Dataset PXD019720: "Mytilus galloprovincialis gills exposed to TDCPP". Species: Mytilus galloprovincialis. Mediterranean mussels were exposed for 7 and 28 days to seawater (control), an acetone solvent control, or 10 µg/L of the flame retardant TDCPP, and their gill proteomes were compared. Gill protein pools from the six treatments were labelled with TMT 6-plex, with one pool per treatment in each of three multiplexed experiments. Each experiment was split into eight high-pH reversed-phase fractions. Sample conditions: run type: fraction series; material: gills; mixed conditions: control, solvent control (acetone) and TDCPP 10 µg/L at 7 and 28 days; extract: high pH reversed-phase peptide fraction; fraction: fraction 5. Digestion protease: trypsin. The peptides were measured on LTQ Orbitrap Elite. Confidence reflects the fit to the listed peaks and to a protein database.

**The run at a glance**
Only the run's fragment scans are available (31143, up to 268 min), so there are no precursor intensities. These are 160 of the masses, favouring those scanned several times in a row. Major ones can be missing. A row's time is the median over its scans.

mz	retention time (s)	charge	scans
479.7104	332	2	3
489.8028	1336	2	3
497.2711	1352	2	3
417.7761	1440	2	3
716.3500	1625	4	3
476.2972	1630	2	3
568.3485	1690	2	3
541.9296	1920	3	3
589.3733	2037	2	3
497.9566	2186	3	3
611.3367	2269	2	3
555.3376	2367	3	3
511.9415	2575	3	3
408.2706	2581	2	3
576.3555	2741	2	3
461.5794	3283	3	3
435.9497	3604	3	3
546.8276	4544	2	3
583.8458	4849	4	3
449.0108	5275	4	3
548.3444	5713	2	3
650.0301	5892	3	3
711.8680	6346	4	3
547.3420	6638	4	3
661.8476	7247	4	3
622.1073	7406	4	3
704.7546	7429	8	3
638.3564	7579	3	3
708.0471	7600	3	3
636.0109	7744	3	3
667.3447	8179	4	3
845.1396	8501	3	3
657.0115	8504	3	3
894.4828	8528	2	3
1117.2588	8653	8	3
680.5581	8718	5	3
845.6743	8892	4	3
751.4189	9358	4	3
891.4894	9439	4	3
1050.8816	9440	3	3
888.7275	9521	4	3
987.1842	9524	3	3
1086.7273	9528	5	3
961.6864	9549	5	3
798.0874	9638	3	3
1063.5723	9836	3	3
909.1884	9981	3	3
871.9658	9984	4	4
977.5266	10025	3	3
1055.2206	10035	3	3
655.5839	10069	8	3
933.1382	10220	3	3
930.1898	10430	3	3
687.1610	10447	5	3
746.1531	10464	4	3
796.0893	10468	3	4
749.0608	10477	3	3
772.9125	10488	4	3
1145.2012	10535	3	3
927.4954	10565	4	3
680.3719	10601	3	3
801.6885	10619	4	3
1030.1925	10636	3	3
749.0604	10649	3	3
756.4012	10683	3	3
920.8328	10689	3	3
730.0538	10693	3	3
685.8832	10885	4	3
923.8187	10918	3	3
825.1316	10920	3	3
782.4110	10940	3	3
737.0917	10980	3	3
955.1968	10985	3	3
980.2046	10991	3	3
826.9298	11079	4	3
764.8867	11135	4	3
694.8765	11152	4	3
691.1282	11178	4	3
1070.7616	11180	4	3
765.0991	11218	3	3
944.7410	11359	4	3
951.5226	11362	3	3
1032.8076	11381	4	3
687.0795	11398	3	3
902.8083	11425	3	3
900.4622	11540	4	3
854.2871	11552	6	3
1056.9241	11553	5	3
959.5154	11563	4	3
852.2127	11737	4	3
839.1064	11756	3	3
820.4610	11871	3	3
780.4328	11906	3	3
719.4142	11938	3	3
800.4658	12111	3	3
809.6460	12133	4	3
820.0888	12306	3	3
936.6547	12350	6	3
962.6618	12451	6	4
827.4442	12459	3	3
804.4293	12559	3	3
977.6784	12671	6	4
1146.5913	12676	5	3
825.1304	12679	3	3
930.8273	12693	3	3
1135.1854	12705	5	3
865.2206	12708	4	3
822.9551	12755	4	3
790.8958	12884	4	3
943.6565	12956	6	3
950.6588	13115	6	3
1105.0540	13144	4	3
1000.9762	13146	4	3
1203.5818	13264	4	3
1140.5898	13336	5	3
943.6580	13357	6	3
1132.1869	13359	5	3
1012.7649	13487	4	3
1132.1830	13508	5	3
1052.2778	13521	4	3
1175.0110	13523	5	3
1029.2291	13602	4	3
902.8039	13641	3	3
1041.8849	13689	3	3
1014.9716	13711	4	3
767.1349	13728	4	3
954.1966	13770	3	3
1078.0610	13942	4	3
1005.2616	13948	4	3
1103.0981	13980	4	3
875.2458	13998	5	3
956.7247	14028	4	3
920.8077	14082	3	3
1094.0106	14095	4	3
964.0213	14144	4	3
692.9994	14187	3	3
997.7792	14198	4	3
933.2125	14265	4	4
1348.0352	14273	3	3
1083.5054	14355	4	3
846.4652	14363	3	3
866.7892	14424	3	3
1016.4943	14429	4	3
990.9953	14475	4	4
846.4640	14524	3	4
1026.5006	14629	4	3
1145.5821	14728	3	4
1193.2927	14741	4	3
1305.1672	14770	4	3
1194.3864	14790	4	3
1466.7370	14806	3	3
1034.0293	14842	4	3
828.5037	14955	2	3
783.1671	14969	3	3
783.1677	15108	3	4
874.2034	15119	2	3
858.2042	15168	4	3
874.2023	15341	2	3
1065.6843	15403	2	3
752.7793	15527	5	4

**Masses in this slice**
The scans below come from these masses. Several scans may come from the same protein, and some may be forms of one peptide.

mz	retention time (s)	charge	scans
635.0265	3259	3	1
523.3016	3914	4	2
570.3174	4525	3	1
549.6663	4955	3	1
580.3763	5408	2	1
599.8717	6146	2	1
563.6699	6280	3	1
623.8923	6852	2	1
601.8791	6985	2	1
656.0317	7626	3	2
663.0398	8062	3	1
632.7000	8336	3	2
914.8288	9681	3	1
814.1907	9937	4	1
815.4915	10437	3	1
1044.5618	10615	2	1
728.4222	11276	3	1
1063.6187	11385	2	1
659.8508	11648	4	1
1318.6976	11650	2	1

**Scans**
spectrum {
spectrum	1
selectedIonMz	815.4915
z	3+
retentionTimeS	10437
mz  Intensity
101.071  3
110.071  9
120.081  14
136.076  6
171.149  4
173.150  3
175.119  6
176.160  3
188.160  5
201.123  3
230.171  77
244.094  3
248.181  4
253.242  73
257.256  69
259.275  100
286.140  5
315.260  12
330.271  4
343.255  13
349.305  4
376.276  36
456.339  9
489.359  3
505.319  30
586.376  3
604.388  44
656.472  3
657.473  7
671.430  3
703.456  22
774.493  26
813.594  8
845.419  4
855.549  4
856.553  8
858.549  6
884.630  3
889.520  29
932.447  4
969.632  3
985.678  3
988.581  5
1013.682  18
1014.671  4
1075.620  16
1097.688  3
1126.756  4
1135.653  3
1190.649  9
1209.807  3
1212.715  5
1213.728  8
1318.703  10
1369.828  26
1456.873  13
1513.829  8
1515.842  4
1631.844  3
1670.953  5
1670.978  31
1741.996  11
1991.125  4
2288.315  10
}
Proposed peptide: [+229.1629]-ILK[+229.1629]AEIQDSVDAVVEK[+229.1629] [very high, 99%]
Source protein: Rieske domain-containing protein (MGAL_10B086507, A0A8B6CDT6)
Fragment assignments: 101.071 is imm(Q), 230.171 is tag ion, 244.094 is int(QD), 286.140 is int(VDA), 315.260 is a_1, 343.255 is b_1, 376.276 is y_1, 456.339 is b_2, 505.319 is y_2, 586.376 is y_3-H2O, 604.388 is y_3, 671.430 is int(LK[+229.1629]AE), 703.456 is y_4, 774.493 is y_5, 813.594 is b_3, 884.630 is b_4, 889.520 is y_6, 985.678 is a_5, 988.581 is y_7, 1013.682 is b_5, 1075.620 is y_8, 1126.756 is b_6, 1190.649 is y_9, 1318.703 is y_10, 1369.828 is b_8, 1456.873 is b_9, 1670.978 is b_11, 1741.996 is b_12

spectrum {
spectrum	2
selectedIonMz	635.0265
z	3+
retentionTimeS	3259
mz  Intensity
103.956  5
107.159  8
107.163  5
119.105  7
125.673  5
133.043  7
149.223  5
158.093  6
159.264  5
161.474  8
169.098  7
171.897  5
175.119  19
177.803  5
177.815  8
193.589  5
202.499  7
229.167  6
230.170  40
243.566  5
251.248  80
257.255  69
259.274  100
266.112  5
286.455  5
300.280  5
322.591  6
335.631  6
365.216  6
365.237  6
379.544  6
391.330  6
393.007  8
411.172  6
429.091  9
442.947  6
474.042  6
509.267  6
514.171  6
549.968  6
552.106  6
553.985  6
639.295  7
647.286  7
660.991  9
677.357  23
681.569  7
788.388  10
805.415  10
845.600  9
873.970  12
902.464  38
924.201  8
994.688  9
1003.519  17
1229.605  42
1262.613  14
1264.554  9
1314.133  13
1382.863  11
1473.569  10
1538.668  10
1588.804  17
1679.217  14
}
Proposed peptide: [+229.1629]-SK[+229.1629]PETPQASGVTSR [high, 90%]
Source protein: Zinc finger Sec23/Sec24-type domain-containing protein (MGAL_10B066906, A0A8B6H2T8)
Fragment assignments: 158.093 is y_1-NH3, 175.119 is y_1, 230.170 is tag ion, 677.357 is y_7, 788.388 is y_8-NH3, 805.415 is y_8, 902.464 is y_9, 1003.519 is y_10, 1229.605 is y_12

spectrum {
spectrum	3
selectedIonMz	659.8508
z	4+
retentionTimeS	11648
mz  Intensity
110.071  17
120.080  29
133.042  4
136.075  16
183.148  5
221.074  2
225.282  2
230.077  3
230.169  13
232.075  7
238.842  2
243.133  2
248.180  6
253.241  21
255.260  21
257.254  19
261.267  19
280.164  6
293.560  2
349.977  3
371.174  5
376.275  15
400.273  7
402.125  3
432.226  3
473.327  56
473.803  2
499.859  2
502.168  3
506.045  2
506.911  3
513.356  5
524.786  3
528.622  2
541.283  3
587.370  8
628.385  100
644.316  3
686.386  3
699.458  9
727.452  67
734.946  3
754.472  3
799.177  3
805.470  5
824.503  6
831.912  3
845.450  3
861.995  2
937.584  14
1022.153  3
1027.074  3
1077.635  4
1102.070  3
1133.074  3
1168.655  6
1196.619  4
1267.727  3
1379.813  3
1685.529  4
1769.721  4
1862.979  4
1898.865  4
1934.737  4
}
Proposed peptide: [+229.1629]-GLLDVPIC[+57.0215]AVNDDGYFANPK[+229.1629] [very high, 99%]
Source protein: Protein TBATA (MGAL_10B048686, A0A8B6BVV3)
Fragment assignments: 120.080 is imm(F), 133.042 is imm(C(cam)), 136.075 is imm(Y), 230.077 is int(ND), 230.169 is tag ion, 232.075 is int(C[+57.0215]A), 371.174 is int(PIC[+57.0215]), 376.275 is y_1, 400.273 is b_2, 402.125 is int(NDDG), 473.327 is y_2, 513.356 is b_3, 587.370 is y_3, 628.385 is b_4, 699.458 is a_5, 727.452 is b_5, 805.470 is y_5, 824.503 is b_6, 937.584 is b_7, 1168.655 is b_9, 1267.727 is b_10

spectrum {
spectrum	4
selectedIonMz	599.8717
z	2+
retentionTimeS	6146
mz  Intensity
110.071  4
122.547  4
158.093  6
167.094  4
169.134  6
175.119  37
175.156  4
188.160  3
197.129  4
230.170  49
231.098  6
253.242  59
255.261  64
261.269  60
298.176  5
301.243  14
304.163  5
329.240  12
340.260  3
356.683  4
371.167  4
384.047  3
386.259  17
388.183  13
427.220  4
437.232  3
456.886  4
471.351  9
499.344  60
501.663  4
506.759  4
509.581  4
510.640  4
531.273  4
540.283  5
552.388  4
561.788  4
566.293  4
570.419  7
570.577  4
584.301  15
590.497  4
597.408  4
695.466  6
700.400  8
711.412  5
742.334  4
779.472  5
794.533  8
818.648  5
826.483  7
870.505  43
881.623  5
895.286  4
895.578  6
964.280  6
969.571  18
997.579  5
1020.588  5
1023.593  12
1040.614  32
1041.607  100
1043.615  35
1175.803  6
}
Proposed peptide: [+229.1629]-VGLVPVTER [very high, 99%]
Source protein: Protein TBATA (MGAL_10B048686, A0A8B6BVV3)
Fragment assignments: 158.093 is y_1-NH3, 175.119 is y_1, 230.170 is tag ion, 298.176 is int(PVT), 301.243 is a_1, 304.163 is y_2, 329.240 is b_1, 386.259 is b_2, 388.183 is y_3-NH3, 427.220 is int(PVTE), 471.351 is a_3, 499.344 is b_3, 584.301 is y_5-NH3, 695.466 is b_5, 700.400 is y_6, 794.533 is b_6, 870.505 is y_8, 895.578 is b_7

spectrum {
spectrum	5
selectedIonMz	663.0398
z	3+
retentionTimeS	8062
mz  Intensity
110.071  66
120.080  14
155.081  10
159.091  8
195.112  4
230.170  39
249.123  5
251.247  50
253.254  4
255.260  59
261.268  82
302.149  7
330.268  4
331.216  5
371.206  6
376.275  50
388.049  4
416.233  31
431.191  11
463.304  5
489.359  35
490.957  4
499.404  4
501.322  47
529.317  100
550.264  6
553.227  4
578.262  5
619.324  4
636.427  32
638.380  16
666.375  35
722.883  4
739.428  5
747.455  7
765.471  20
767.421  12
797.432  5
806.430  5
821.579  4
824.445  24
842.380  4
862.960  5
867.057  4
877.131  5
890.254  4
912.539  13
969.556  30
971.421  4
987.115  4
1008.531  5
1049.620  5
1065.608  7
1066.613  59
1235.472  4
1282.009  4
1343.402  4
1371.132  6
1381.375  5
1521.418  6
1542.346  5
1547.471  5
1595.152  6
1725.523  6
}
Proposed peptide: [+229.1629]-EGLHTGPPGFEFIK[+229.1629] [very high, 99%]
Source protein: Band 7 domain-containing protein (MGAL_10B077415, A0A8B6D7Q7)
Fragment assignments: 110.071 is imm(H), 120.080 is imm(F), 155.081 is int(GP), 195.112 is int(PP), 230.170 is tag ion, 302.149 is int(PGF), 331.216 is a_1, 376.275 is y_1, 416.233 is b_2, 431.191 is int(PGFE), 489.359 is y_2, 501.322 is a_3, 529.317 is b_3, 578.262 is int(PGFEF), 636.427 is y_3, 638.380 is a_4, 666.375 is b_4, 739.428 is a_5, 747.455 is y_4-H2O, 765.471 is y_4, 767.421 is b_5, 824.445 is b_6, 912.539 is y_5, 969.556 is y_6, 1066.613 is y_7

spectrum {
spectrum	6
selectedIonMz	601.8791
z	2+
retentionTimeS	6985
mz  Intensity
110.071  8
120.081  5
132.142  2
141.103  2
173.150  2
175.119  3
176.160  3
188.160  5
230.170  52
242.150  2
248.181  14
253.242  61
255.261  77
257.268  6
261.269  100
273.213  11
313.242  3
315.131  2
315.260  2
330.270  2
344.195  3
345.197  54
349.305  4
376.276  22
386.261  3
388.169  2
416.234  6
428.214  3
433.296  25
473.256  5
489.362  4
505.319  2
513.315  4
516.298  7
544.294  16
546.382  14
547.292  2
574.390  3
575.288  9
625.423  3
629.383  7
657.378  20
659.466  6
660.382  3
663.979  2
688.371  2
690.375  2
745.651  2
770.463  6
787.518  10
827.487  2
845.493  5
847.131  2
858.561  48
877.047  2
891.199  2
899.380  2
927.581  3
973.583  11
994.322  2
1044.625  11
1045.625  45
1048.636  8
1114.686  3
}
Proposed peptide: [+229.1629]-N[+0.9840]AGAIIGK[+229.1629] [very high, 98%]
Source protein: Heterogeneous nuclear ribonucleoprotein K (MGAL_10B008791, A0A8B6C7D8)
Fragment assignments: 230.170 is tag ion, 242.150 is int(GAI), 345.197 is b_1, 376.276 is y_1, 416.234 is b_2, 433.296 is y_2, 473.256 is b_3, 516.298 is a_4, 544.294 is b_4, 546.382 is y_3, 629.383 is a_5, 657.378 is b_5, 659.466 is y_4, 770.463 is b_6, 787.518 is y_6, 827.487 is b_7, 858.561 is y_7

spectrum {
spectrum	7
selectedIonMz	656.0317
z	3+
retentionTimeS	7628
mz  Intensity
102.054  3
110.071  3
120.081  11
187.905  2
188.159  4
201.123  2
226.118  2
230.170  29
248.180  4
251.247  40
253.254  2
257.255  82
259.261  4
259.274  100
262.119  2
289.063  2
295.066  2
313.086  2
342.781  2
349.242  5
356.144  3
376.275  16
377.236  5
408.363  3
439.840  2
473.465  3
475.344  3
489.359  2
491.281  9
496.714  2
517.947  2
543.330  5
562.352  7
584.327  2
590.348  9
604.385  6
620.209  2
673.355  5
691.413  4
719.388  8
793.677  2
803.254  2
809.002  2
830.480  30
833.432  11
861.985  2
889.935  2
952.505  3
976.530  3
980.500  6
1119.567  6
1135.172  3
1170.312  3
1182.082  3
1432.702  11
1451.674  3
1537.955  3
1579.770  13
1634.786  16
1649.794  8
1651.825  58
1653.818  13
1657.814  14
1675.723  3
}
Proposed peptide: [+229.1629]-FNVENFRPEEVK[+229.1629] [very high, 99%]
Source protein: Small heat shock protein 24.1 (G3GAE5)
Fragment assignments: 102.054 is imm(E), 120.081 is imm(F), 230.170 is tag ion, 349.242 is a_1, 356.144 is int(PEE), 376.275 is y_1, 377.236 is b_1, 475.344 is y_2, 491.281 is b_2, 562.352 is a_3, 590.348 is b_3, 604.385 is y_3, 719.388 is b_4, 830.480 is y_5, 833.432 is b_5, 952.505 is a_6, 980.500 is b_6, 1119.567 is b_7-NH3

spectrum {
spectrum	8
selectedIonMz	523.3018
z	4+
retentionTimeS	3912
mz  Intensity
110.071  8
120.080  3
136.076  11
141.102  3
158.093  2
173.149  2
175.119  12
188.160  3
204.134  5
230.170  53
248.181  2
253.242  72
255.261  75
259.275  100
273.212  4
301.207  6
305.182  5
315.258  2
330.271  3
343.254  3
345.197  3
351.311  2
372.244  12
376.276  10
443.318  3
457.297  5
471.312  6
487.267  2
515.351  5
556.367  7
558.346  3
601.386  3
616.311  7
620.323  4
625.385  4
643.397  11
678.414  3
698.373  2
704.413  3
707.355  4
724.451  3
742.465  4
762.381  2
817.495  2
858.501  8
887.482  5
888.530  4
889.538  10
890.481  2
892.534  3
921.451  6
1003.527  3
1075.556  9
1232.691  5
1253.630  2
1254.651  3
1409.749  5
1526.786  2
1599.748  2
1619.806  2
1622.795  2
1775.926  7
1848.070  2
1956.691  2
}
Proposed peptide: [+229.1629]-AAVSSK[+229.1629]DDYYK[+229.1629]R [high, 90%]
Source protein: Protein TBATA (MGAL_10B048686, A0A8B6BVV3)
Fragment assignments: 136.076 is imm(Y), 158.093 is y_1-NH3, 175.119 is y_1, 230.170 is tag ion, 273.212 is a_1, 301.207 is b_1, 372.244 is b_2, 443.318 is a_3, 471.312 is b_3, 487.267 is y_5++, 515.351 is y_2-NH3, 558.346 is b_4, 678.414 is y_3-NH3, 698.373 is b_9++, 858.501 is y_4, 1232.691 is b_8

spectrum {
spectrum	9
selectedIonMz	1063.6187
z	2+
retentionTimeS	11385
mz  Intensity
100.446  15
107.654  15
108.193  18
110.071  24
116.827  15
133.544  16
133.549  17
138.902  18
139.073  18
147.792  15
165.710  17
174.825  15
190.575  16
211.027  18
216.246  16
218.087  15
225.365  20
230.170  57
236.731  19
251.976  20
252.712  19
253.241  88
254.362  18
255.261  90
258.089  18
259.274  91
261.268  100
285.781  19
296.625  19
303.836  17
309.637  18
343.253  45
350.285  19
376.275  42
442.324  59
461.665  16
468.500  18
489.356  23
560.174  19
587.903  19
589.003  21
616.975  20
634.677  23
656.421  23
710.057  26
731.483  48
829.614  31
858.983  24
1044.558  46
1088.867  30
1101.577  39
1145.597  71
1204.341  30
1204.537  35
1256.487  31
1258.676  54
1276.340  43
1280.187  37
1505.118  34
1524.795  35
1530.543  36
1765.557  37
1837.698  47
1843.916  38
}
Proposed peptide: [+229.1629]-IVVDC[+57.0215]IDTIHELLK[+229.1629] [very high, 99%]
Source protein: Heterogeneous nuclear ribonucleoprotein K (MGAL_10B008791, A0A8B6C7D8)
Fragment assignments: 110.071 is imm(H), 230.170 is tag ion, 343.253 is b_1, 376.275 is y_1, 442.324 is b_2, 489.356 is y_2, 656.421 is b_4, 731.483 is y_4, 1044.558 is b_7, 1145.597 is b_8, 1258.676 is b_9, 1524.795 is b_11

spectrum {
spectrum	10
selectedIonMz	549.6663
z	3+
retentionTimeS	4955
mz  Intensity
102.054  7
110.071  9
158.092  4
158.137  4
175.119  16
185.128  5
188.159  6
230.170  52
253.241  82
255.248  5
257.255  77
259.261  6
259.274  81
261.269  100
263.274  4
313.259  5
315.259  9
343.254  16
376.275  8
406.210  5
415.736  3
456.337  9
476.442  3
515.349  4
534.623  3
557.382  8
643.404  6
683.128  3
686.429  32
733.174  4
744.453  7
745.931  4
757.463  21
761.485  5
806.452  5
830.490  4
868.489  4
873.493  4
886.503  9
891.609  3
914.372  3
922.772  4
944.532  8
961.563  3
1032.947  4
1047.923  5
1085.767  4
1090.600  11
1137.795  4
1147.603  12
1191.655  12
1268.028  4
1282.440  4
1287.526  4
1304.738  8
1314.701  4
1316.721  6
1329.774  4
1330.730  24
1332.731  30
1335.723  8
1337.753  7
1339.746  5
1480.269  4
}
Proposed peptide: [+229.1629]-LLTEAETQK[+229.1629]R [very high, 99%]
Source protein: Band 7 domain-containing protein (MGAL_10B077415, A0A8B6D7Q7)
Fragment assignments: 102.054 is imm(E), 158.092 is y_1-NH3, 175.119 is y_1, 230.170 is tag ion, 315.259 is a_1, 343.254 is b_1, 456.337 is b_2, 515.349 is y_2-NH3, 557.382 is b_3, 643.404 is y_3-NH3, 686.429 is b_4, 744.453 is y_4-NH3, 757.463 is b_5, 761.485 is y_4, 868.489 is b_6-H2O, 873.493 is y_5-NH3, 886.503 is b_6, 944.532 is y_6-NH3, 961.563 is y_6, 1090.600 is y_7, 1191.655 is y_8, 1304.738 is y_9

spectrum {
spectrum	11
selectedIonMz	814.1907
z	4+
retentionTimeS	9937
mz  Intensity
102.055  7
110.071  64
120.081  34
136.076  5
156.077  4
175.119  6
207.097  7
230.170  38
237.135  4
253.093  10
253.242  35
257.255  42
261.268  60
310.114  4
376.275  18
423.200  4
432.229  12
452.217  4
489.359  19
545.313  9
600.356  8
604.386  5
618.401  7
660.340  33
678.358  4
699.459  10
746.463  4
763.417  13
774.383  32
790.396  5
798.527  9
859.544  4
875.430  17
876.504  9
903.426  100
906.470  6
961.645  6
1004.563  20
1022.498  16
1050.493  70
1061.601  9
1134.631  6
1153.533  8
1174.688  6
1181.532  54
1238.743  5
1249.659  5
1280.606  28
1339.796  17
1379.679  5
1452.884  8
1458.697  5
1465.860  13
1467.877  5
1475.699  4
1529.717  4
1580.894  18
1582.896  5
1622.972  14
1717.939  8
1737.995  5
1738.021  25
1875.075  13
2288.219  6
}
Proposed peptide: no confident match

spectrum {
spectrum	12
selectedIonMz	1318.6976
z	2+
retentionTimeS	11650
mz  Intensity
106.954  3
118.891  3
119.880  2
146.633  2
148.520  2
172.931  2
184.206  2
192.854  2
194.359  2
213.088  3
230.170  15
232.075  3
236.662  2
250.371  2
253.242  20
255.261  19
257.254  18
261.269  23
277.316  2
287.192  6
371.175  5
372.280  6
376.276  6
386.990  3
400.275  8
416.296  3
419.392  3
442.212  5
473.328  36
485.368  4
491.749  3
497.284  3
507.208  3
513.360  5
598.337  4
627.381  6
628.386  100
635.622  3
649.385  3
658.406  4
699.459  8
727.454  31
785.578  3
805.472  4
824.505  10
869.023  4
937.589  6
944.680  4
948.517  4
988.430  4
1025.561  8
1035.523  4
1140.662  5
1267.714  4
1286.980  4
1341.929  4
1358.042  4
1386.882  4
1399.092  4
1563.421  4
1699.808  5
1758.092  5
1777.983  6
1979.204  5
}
Same neutral mass as scan 3, at another charge and at about the same time. Shared peaks include scan 3's b_4, b_5, b_6, b_7, b_10, y_1, y_2 and y_5.
Proposed peptide: [+229.1629]-GLLDVPIC[+57.0215]AVNDDGYFANPK[+229.1629] [very high, 99%]
Source protein: Protein TBATA (MGAL_10B048686, A0A8B6BVV3)
Fragment assignments: 230.170 is tag ion, 232.075 is int(C[+57.0215]A), 287.192 is b_1, 371.175 is int(PIC[+57.0215]), 372.280 is a_2, 376.276 is y_1, 400.275 is b_2, 442.212 is int(PIC[+57.0215]A), 473.328 is y_2, 485.368 is a_3, 513.360 is b_3, 628.386 is b_4, 658.406 is y_4, 699.459 is a_5, 727.454 is b_5, 805.472 is y_5, 824.505 is b_6, 937.589 is b_7, 1025.561 is y_7, 1267.714 is b_10, 1699.808 is y_13

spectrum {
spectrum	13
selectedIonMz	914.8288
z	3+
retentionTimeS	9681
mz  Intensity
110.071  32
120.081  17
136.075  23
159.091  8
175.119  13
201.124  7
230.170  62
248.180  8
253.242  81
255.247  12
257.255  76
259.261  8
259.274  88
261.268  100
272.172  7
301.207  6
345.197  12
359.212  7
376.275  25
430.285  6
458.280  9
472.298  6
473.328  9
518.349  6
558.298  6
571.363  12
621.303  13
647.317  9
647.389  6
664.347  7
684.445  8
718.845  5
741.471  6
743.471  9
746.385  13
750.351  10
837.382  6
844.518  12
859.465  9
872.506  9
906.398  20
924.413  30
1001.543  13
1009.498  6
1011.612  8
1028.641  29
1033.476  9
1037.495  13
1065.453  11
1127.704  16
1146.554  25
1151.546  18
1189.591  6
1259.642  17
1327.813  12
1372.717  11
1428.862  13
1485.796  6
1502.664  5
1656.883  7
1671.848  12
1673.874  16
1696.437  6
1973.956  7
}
Proposed peptide: [+229.1629]-FEDESSLNYTSLVIATGGK[+229.1629]PR [very high, 99%]
Source protein: Rieske domain-containing protein (MGAL_10B086507, A0A8B6CDT6)
Fragment assignments: 120.081 is imm(F), 136.075 is imm(Y), 175.119 is y_1, 230.170 is tag ion, 272.172 is y_2, 458.280 is y_7++, 621.303 is b_3, 743.471 is y_5, 750.351 is b_4, 837.382 is b_5, 844.518 is y_6, 906.398 is b_6-H2O, 924.413 is b_6, 1009.498 is a_7, 1011.612 is y_8-NH3, 1028.641 is y_8, 1037.495 is b_7, 1127.704 is y_9, 1151.546 is b_8, 1327.813 is y_11, 1428.862 is y_12, 1502.664 is b_11

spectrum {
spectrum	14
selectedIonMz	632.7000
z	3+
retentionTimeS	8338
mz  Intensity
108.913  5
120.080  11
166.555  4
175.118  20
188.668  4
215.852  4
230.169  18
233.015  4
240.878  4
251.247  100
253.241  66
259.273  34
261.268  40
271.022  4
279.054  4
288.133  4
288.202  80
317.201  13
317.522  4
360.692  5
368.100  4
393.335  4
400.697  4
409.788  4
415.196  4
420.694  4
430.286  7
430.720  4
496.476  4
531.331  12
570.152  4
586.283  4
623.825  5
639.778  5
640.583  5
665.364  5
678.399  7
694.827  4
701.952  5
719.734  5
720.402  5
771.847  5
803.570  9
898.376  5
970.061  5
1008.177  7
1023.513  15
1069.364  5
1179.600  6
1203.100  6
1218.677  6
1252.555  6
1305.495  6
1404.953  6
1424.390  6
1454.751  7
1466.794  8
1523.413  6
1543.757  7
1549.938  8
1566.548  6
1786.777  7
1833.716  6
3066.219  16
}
Proposed peptide: unknown

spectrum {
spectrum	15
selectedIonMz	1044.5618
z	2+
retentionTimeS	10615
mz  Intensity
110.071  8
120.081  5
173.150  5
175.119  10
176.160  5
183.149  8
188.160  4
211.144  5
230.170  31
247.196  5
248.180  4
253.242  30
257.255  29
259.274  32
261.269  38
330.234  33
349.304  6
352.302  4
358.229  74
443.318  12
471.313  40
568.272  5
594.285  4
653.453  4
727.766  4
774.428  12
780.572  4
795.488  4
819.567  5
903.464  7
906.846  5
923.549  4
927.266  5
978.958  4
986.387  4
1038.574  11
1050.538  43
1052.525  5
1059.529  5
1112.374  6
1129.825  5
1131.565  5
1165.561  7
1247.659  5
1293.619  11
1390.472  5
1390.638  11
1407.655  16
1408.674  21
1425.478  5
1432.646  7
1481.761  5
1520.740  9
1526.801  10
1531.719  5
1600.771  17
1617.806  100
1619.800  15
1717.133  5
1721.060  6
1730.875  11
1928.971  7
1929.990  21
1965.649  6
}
Proposed peptide: [+229.1629]-QLPINGADFENVC[+57.0215]ILR [very high, 99%]
Source protein: Rieske domain-containing protein (MGAL_10B086507, A0A8B6CDT6)
Fragment assignments: 120.081 is imm(F), 175.119 is y_1, 183.149 is int(LP-CO), 211.144 is int(LP), 230.170 is tag ion, 330.234 is a_1, 358.229 is b_1, 443.318 is a_2, 471.313 is b_2, 568.272 is int(PINGAD), 774.428 is y_6, 795.488 is b_5, 903.464 is y_7, 923.549 is b_7, 1038.574 is b_8, 1050.538 is y_8, 1165.561 is y_9, 1293.619 is y_11, 1390.638 is y_12-NH3, 1407.655 is y_12, 1520.740 is y_13, 1600.771 is y_14-NH3, 1617.806 is y_14, 1730.875 is y_15

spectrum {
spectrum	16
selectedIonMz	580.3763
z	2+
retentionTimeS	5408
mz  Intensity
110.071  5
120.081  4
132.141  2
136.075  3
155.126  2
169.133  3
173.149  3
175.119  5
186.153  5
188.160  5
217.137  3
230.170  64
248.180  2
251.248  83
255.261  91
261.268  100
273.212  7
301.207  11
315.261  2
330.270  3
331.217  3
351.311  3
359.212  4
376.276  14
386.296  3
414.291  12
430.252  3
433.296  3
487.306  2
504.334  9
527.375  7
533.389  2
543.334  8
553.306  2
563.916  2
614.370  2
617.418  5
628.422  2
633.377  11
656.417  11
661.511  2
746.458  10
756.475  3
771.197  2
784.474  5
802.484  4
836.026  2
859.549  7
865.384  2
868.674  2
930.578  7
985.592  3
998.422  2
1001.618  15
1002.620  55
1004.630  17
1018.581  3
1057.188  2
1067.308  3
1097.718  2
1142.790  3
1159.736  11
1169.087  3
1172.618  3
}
Proposed peptide: [+229.1629]-ALLTS[-18.0106]SK[+229.1629] [very low, 20%]; or [+229.1629]-ALLTSS[-18.0106]K[+229.1629] [very low, 20%]
Same sequence; the site is what is uncertain.
Source protein: Rieske domain-containing protein (MGAL_10B086507, A0A8B6CDT6), if the peptide is right
Fragment assignments for the leading candidate: 230.170 is tag ion, 273.212 is a_1, 301.207 is b_1, 376.276 is y_1, 386.296 is a_2, 414.291 is b_2, 527.375 is b_3, 628.422 is b_4, 633.377 is y_4, 746.458 is y_5, 784.474 is b_6, 859.549 is y_6

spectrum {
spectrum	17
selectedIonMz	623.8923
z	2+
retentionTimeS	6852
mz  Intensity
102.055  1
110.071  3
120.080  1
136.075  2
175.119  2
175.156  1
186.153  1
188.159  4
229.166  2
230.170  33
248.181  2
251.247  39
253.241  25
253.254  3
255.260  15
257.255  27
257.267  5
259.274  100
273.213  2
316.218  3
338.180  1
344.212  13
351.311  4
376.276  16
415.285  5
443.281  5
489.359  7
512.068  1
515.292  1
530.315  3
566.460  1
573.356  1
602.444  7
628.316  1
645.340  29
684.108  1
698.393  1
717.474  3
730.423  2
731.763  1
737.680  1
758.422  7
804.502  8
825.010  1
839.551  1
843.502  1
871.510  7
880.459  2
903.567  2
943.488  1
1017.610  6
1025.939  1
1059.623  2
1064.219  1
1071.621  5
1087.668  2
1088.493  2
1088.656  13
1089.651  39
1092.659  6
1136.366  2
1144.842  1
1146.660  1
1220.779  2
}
Proposed peptide: [+229.1629]-NVSDILK[+229.1629] [high, 90%]
Source protein: Polymerase nucleotidyl transferase domain-containing protein (MGAL_10B082725, A0A8B6GSR3)
Fragment assignments: 230.170 is tag ion, 316.218 is a_1, 344.212 is b_1, 376.276 is y_1, 415.285 is a_2, 443.281 is b_2, 489.359 is y_2, 530.315 is b_3, 602.444 is y_3, 628.316 is b_4-NH3, 645.340 is b_4, 717.474 is y_4, 758.422 is b_5, 804.502 is y_5, 871.510 is b_6, 903.567 is y_6

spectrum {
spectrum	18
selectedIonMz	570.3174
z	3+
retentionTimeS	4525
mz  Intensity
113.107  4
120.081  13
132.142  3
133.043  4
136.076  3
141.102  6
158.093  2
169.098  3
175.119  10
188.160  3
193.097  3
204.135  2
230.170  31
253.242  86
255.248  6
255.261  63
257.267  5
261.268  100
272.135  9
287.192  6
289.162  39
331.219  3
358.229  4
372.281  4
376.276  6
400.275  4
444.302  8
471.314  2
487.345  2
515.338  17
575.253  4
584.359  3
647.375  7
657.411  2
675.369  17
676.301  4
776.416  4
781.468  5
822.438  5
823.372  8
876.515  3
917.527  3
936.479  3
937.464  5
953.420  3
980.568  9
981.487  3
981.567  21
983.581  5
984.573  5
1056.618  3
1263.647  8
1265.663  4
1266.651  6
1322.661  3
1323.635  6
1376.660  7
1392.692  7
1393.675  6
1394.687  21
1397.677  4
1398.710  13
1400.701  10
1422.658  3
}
Proposed peptide: [+229.1629]-GIK[+229.1629]EFTGNDNR [very high, 99%]
Source protein: Rieske domain-containing protein (MGAL_10B086507, A0A8B6CDT6)
Fragment assignments: 120.081 is imm(F), 158.093 is y_1-NH3, 175.119 is y_1, 230.170 is tag ion, 272.135 is y_2-NH3, 287.192 is b_1, 289.162 is y_2, 372.281 is a_2, 400.275 is b_2, 575.253 is y_5, 676.301 is y_6, 823.372 is y_7

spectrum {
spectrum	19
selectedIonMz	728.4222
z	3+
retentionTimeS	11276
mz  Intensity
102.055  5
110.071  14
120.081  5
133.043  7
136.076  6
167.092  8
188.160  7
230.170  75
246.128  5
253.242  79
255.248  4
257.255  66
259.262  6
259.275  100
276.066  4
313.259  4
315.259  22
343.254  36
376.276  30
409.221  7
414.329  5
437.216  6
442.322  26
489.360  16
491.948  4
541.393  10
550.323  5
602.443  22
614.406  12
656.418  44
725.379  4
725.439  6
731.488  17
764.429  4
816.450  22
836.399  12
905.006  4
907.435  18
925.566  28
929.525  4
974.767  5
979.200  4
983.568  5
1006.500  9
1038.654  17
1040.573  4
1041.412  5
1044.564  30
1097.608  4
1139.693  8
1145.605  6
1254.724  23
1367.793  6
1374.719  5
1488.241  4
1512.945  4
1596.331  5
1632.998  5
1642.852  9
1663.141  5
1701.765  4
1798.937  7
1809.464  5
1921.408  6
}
Compared with scan 9, the neutral mass is about 57.02 Da heavier. Shared peaks include scan 9's b_1, b_2, b_4, b_7, b_8, y_1, y_2 and y_4.
Proposed peptide: [+229.1629]-IVVDC[+57.0215]IDTIH[+57.0215]ELLK[+229.1629] [moderate, 75%]
Source protein: Heterogeneous nuclear ribonucleoprotein K (MGAL_10B008791, A0A8B6C7D8), if the peptide is right
Fragment assignments: 102.055 is imm(E), 110.071 is imm(H), 133.043 is imm(C(cam)), 230.170 is tag ion, 276.066 is int(DC[+57.0215]), 315.259 is a_1, 343.254 is b_1, 376.276 is y_1, 409.221 is int(TIH[+57.0215]), 414.329 is a_2, 437.216 is int(IH[+57.0215]E), 442.322 is b_2, 489.360 is y_2, 541.393 is b_3, 602.443 is y_3, 656.418 is b_4, 731.488 is y_4, 764.429 is y_10++, 816.450 is b_5, 925.566 is y_5, 929.525 is b_6, 1038.654 is y_6, 1044.564 is b_7, 1139.693 is y_7, 1145.605 is b_8, 1254.724 is y_8, 1367.793 is y_9, 1642.852 is y_11

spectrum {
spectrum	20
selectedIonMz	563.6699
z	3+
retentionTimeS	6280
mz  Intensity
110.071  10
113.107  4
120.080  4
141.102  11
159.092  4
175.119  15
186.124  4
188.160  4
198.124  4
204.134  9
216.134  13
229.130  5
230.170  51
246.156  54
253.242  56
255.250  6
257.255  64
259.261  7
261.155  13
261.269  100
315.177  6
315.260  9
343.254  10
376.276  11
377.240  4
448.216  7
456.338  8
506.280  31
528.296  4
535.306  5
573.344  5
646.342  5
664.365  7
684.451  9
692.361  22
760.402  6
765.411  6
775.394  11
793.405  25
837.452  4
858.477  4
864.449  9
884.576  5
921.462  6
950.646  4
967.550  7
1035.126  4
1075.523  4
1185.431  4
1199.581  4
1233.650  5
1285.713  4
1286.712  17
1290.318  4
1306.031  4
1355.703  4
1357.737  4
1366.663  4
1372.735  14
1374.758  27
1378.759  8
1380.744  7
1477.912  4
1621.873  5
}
Proposed peptide: [+229.1629]-IIIDK[+229.1629]AESDAR [very high, 99%]
Source protein: Band 7 domain-containing protein (MGAL_10B077415, A0A8B6D7Q7)
Fragment assignments: 175.119 is y_1, 229.130 is y_2-NH3, 230.170 is tag ion, 246.156 is y_2, 315.260 is a_1, 343.254 is b_1, 448.216 is y_4, 456.338 is b_2, 684.451 is b_4

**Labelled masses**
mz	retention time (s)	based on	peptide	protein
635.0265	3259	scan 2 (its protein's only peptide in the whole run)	[+229.1629]-SK[+229.1629]PETPQASGVTSR	Zinc finger Sec23/Sec24-type domain-containing protein (A0A8B6H2T8) (rests on one peptide)
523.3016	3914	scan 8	[+229.1629]-AAVSSK[+229.1629]DDYYK[+229.1629]R	Protein TBATA (A0A8B6BVV3)
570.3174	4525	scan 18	[+229.1629]-GIK[+229.1629]EFTGNDNR	Rieske domain-containing protein (A0A8B6CDT6)
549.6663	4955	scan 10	[+229.1629]-LLTEAETQK[+229.1629]R	Band 7 domain-containing protein (A0A8B6D7Q7)
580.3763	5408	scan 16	[+229.1629]-ALLTS[-18.0106]SK[+229.1629] (only a guess)	Rieske domain-containing protein (A0A8B6CDT6), if the peptide is right
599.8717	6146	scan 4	[+229.1629]-VGLVPVTER	Protein TBATA (A0A8B6BVV3)
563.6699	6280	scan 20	[+229.1629]-IIIDK[+229.1629]AESDAR	Band 7 domain-containing protein (A0A8B6D7Q7)
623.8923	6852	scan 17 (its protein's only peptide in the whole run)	[+229.1629]-NVSDILK[+229.1629]	Polymerase nucleotidyl transferase domain-containing protein (A0A8B6GSR3) (rests on one peptide)
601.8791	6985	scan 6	[+229.1629]-N[+0.9840]AGAIIGK[+229.1629]	Heterogeneous nuclear ribonucleoprotein K (A0A8B6C7D8)
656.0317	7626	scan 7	[+229.1629]-FNVENFRPEEVK[+229.1629]	Small heat shock protein 24.1 (G3GAE5)
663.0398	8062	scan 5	[+229.1629]-EGLHTGPPGFEFIK[+229.1629]	Band 7 domain-containing protein (A0A8B6D7Q7)
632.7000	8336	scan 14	unassigned	-
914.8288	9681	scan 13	[+229.1629]-FEDESSLNYTSLVIATGGK[+229.1629]PR	Rieske domain-containing protein (A0A8B6CDT6)
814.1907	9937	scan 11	unassigned	-
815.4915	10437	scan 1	[+229.1629]-ILK[+229.1629]AEIQDSVDAVVEK[+229.1629]	Rieske domain-containing protein (A0A8B6CDT6)
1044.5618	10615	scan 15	[+229.1629]-QLPINGADFENVC[+57.0215]ILR	Rieske domain-containing protein (A0A8B6CDT6)
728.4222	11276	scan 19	[+229.1629]-IVVDC[+57.0215]IDTIH[+57.0215]ELLK[+229.1629] (uncertain)	Heterogeneous nuclear ribonucleoprotein K (A0A8B6C7D8), if the peptide is right
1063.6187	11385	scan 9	[+229.1629]-IVVDC[+57.0215]IDTIHELLK[+229.1629]	Heterogeneous nuclear ribonucleoprotein K (A0A8B6C7D8)
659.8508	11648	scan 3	[+229.1629]-GLLDVPIC[+57.0215]AVNDDGYFANPK[+229.1629]	Protein TBATA (A0A8B6BVV3)
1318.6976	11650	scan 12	[+229.1629]-GLLDVPIC[+57.0215]AVNDDGYFANPK[+229.1629]	Protein TBATA (A0A8B6BVV3)

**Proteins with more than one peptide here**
- Scans 1, 13, 15 and 18: 4 peptides of Rieske domain-containing protein (MGAL_10B086507, A0A8B6CDT6). These scans cover residues 605-641, 719-729 and 920-935 of its 939 residues. Scan 16 may belong here too.
- Scans 3, 4, 8 and 12: 3 peptides of Protein TBATA (MGAL_10B048686, A0A8B6BVV3). These scans cover residues 73-92, 151-159 and 276-287 of its 435 residues.
- Scans 5, 10 and 20: 3 peptides of Band 7 domain-containing protein (MGAL_10B077415, A0A8B6D7Q7). These scans cover residues 55-68, 207-216 and 224-234 of its 303 residues.
- Scans 6 and 9: 2 peptides of Heterogeneous nuclear ribonucleoprotein K (MGAL_10B008791, A0A8B6C7D8). These scans cover residues 44-51 and 168-181 of its 491 residues. Scan 19 may belong here too.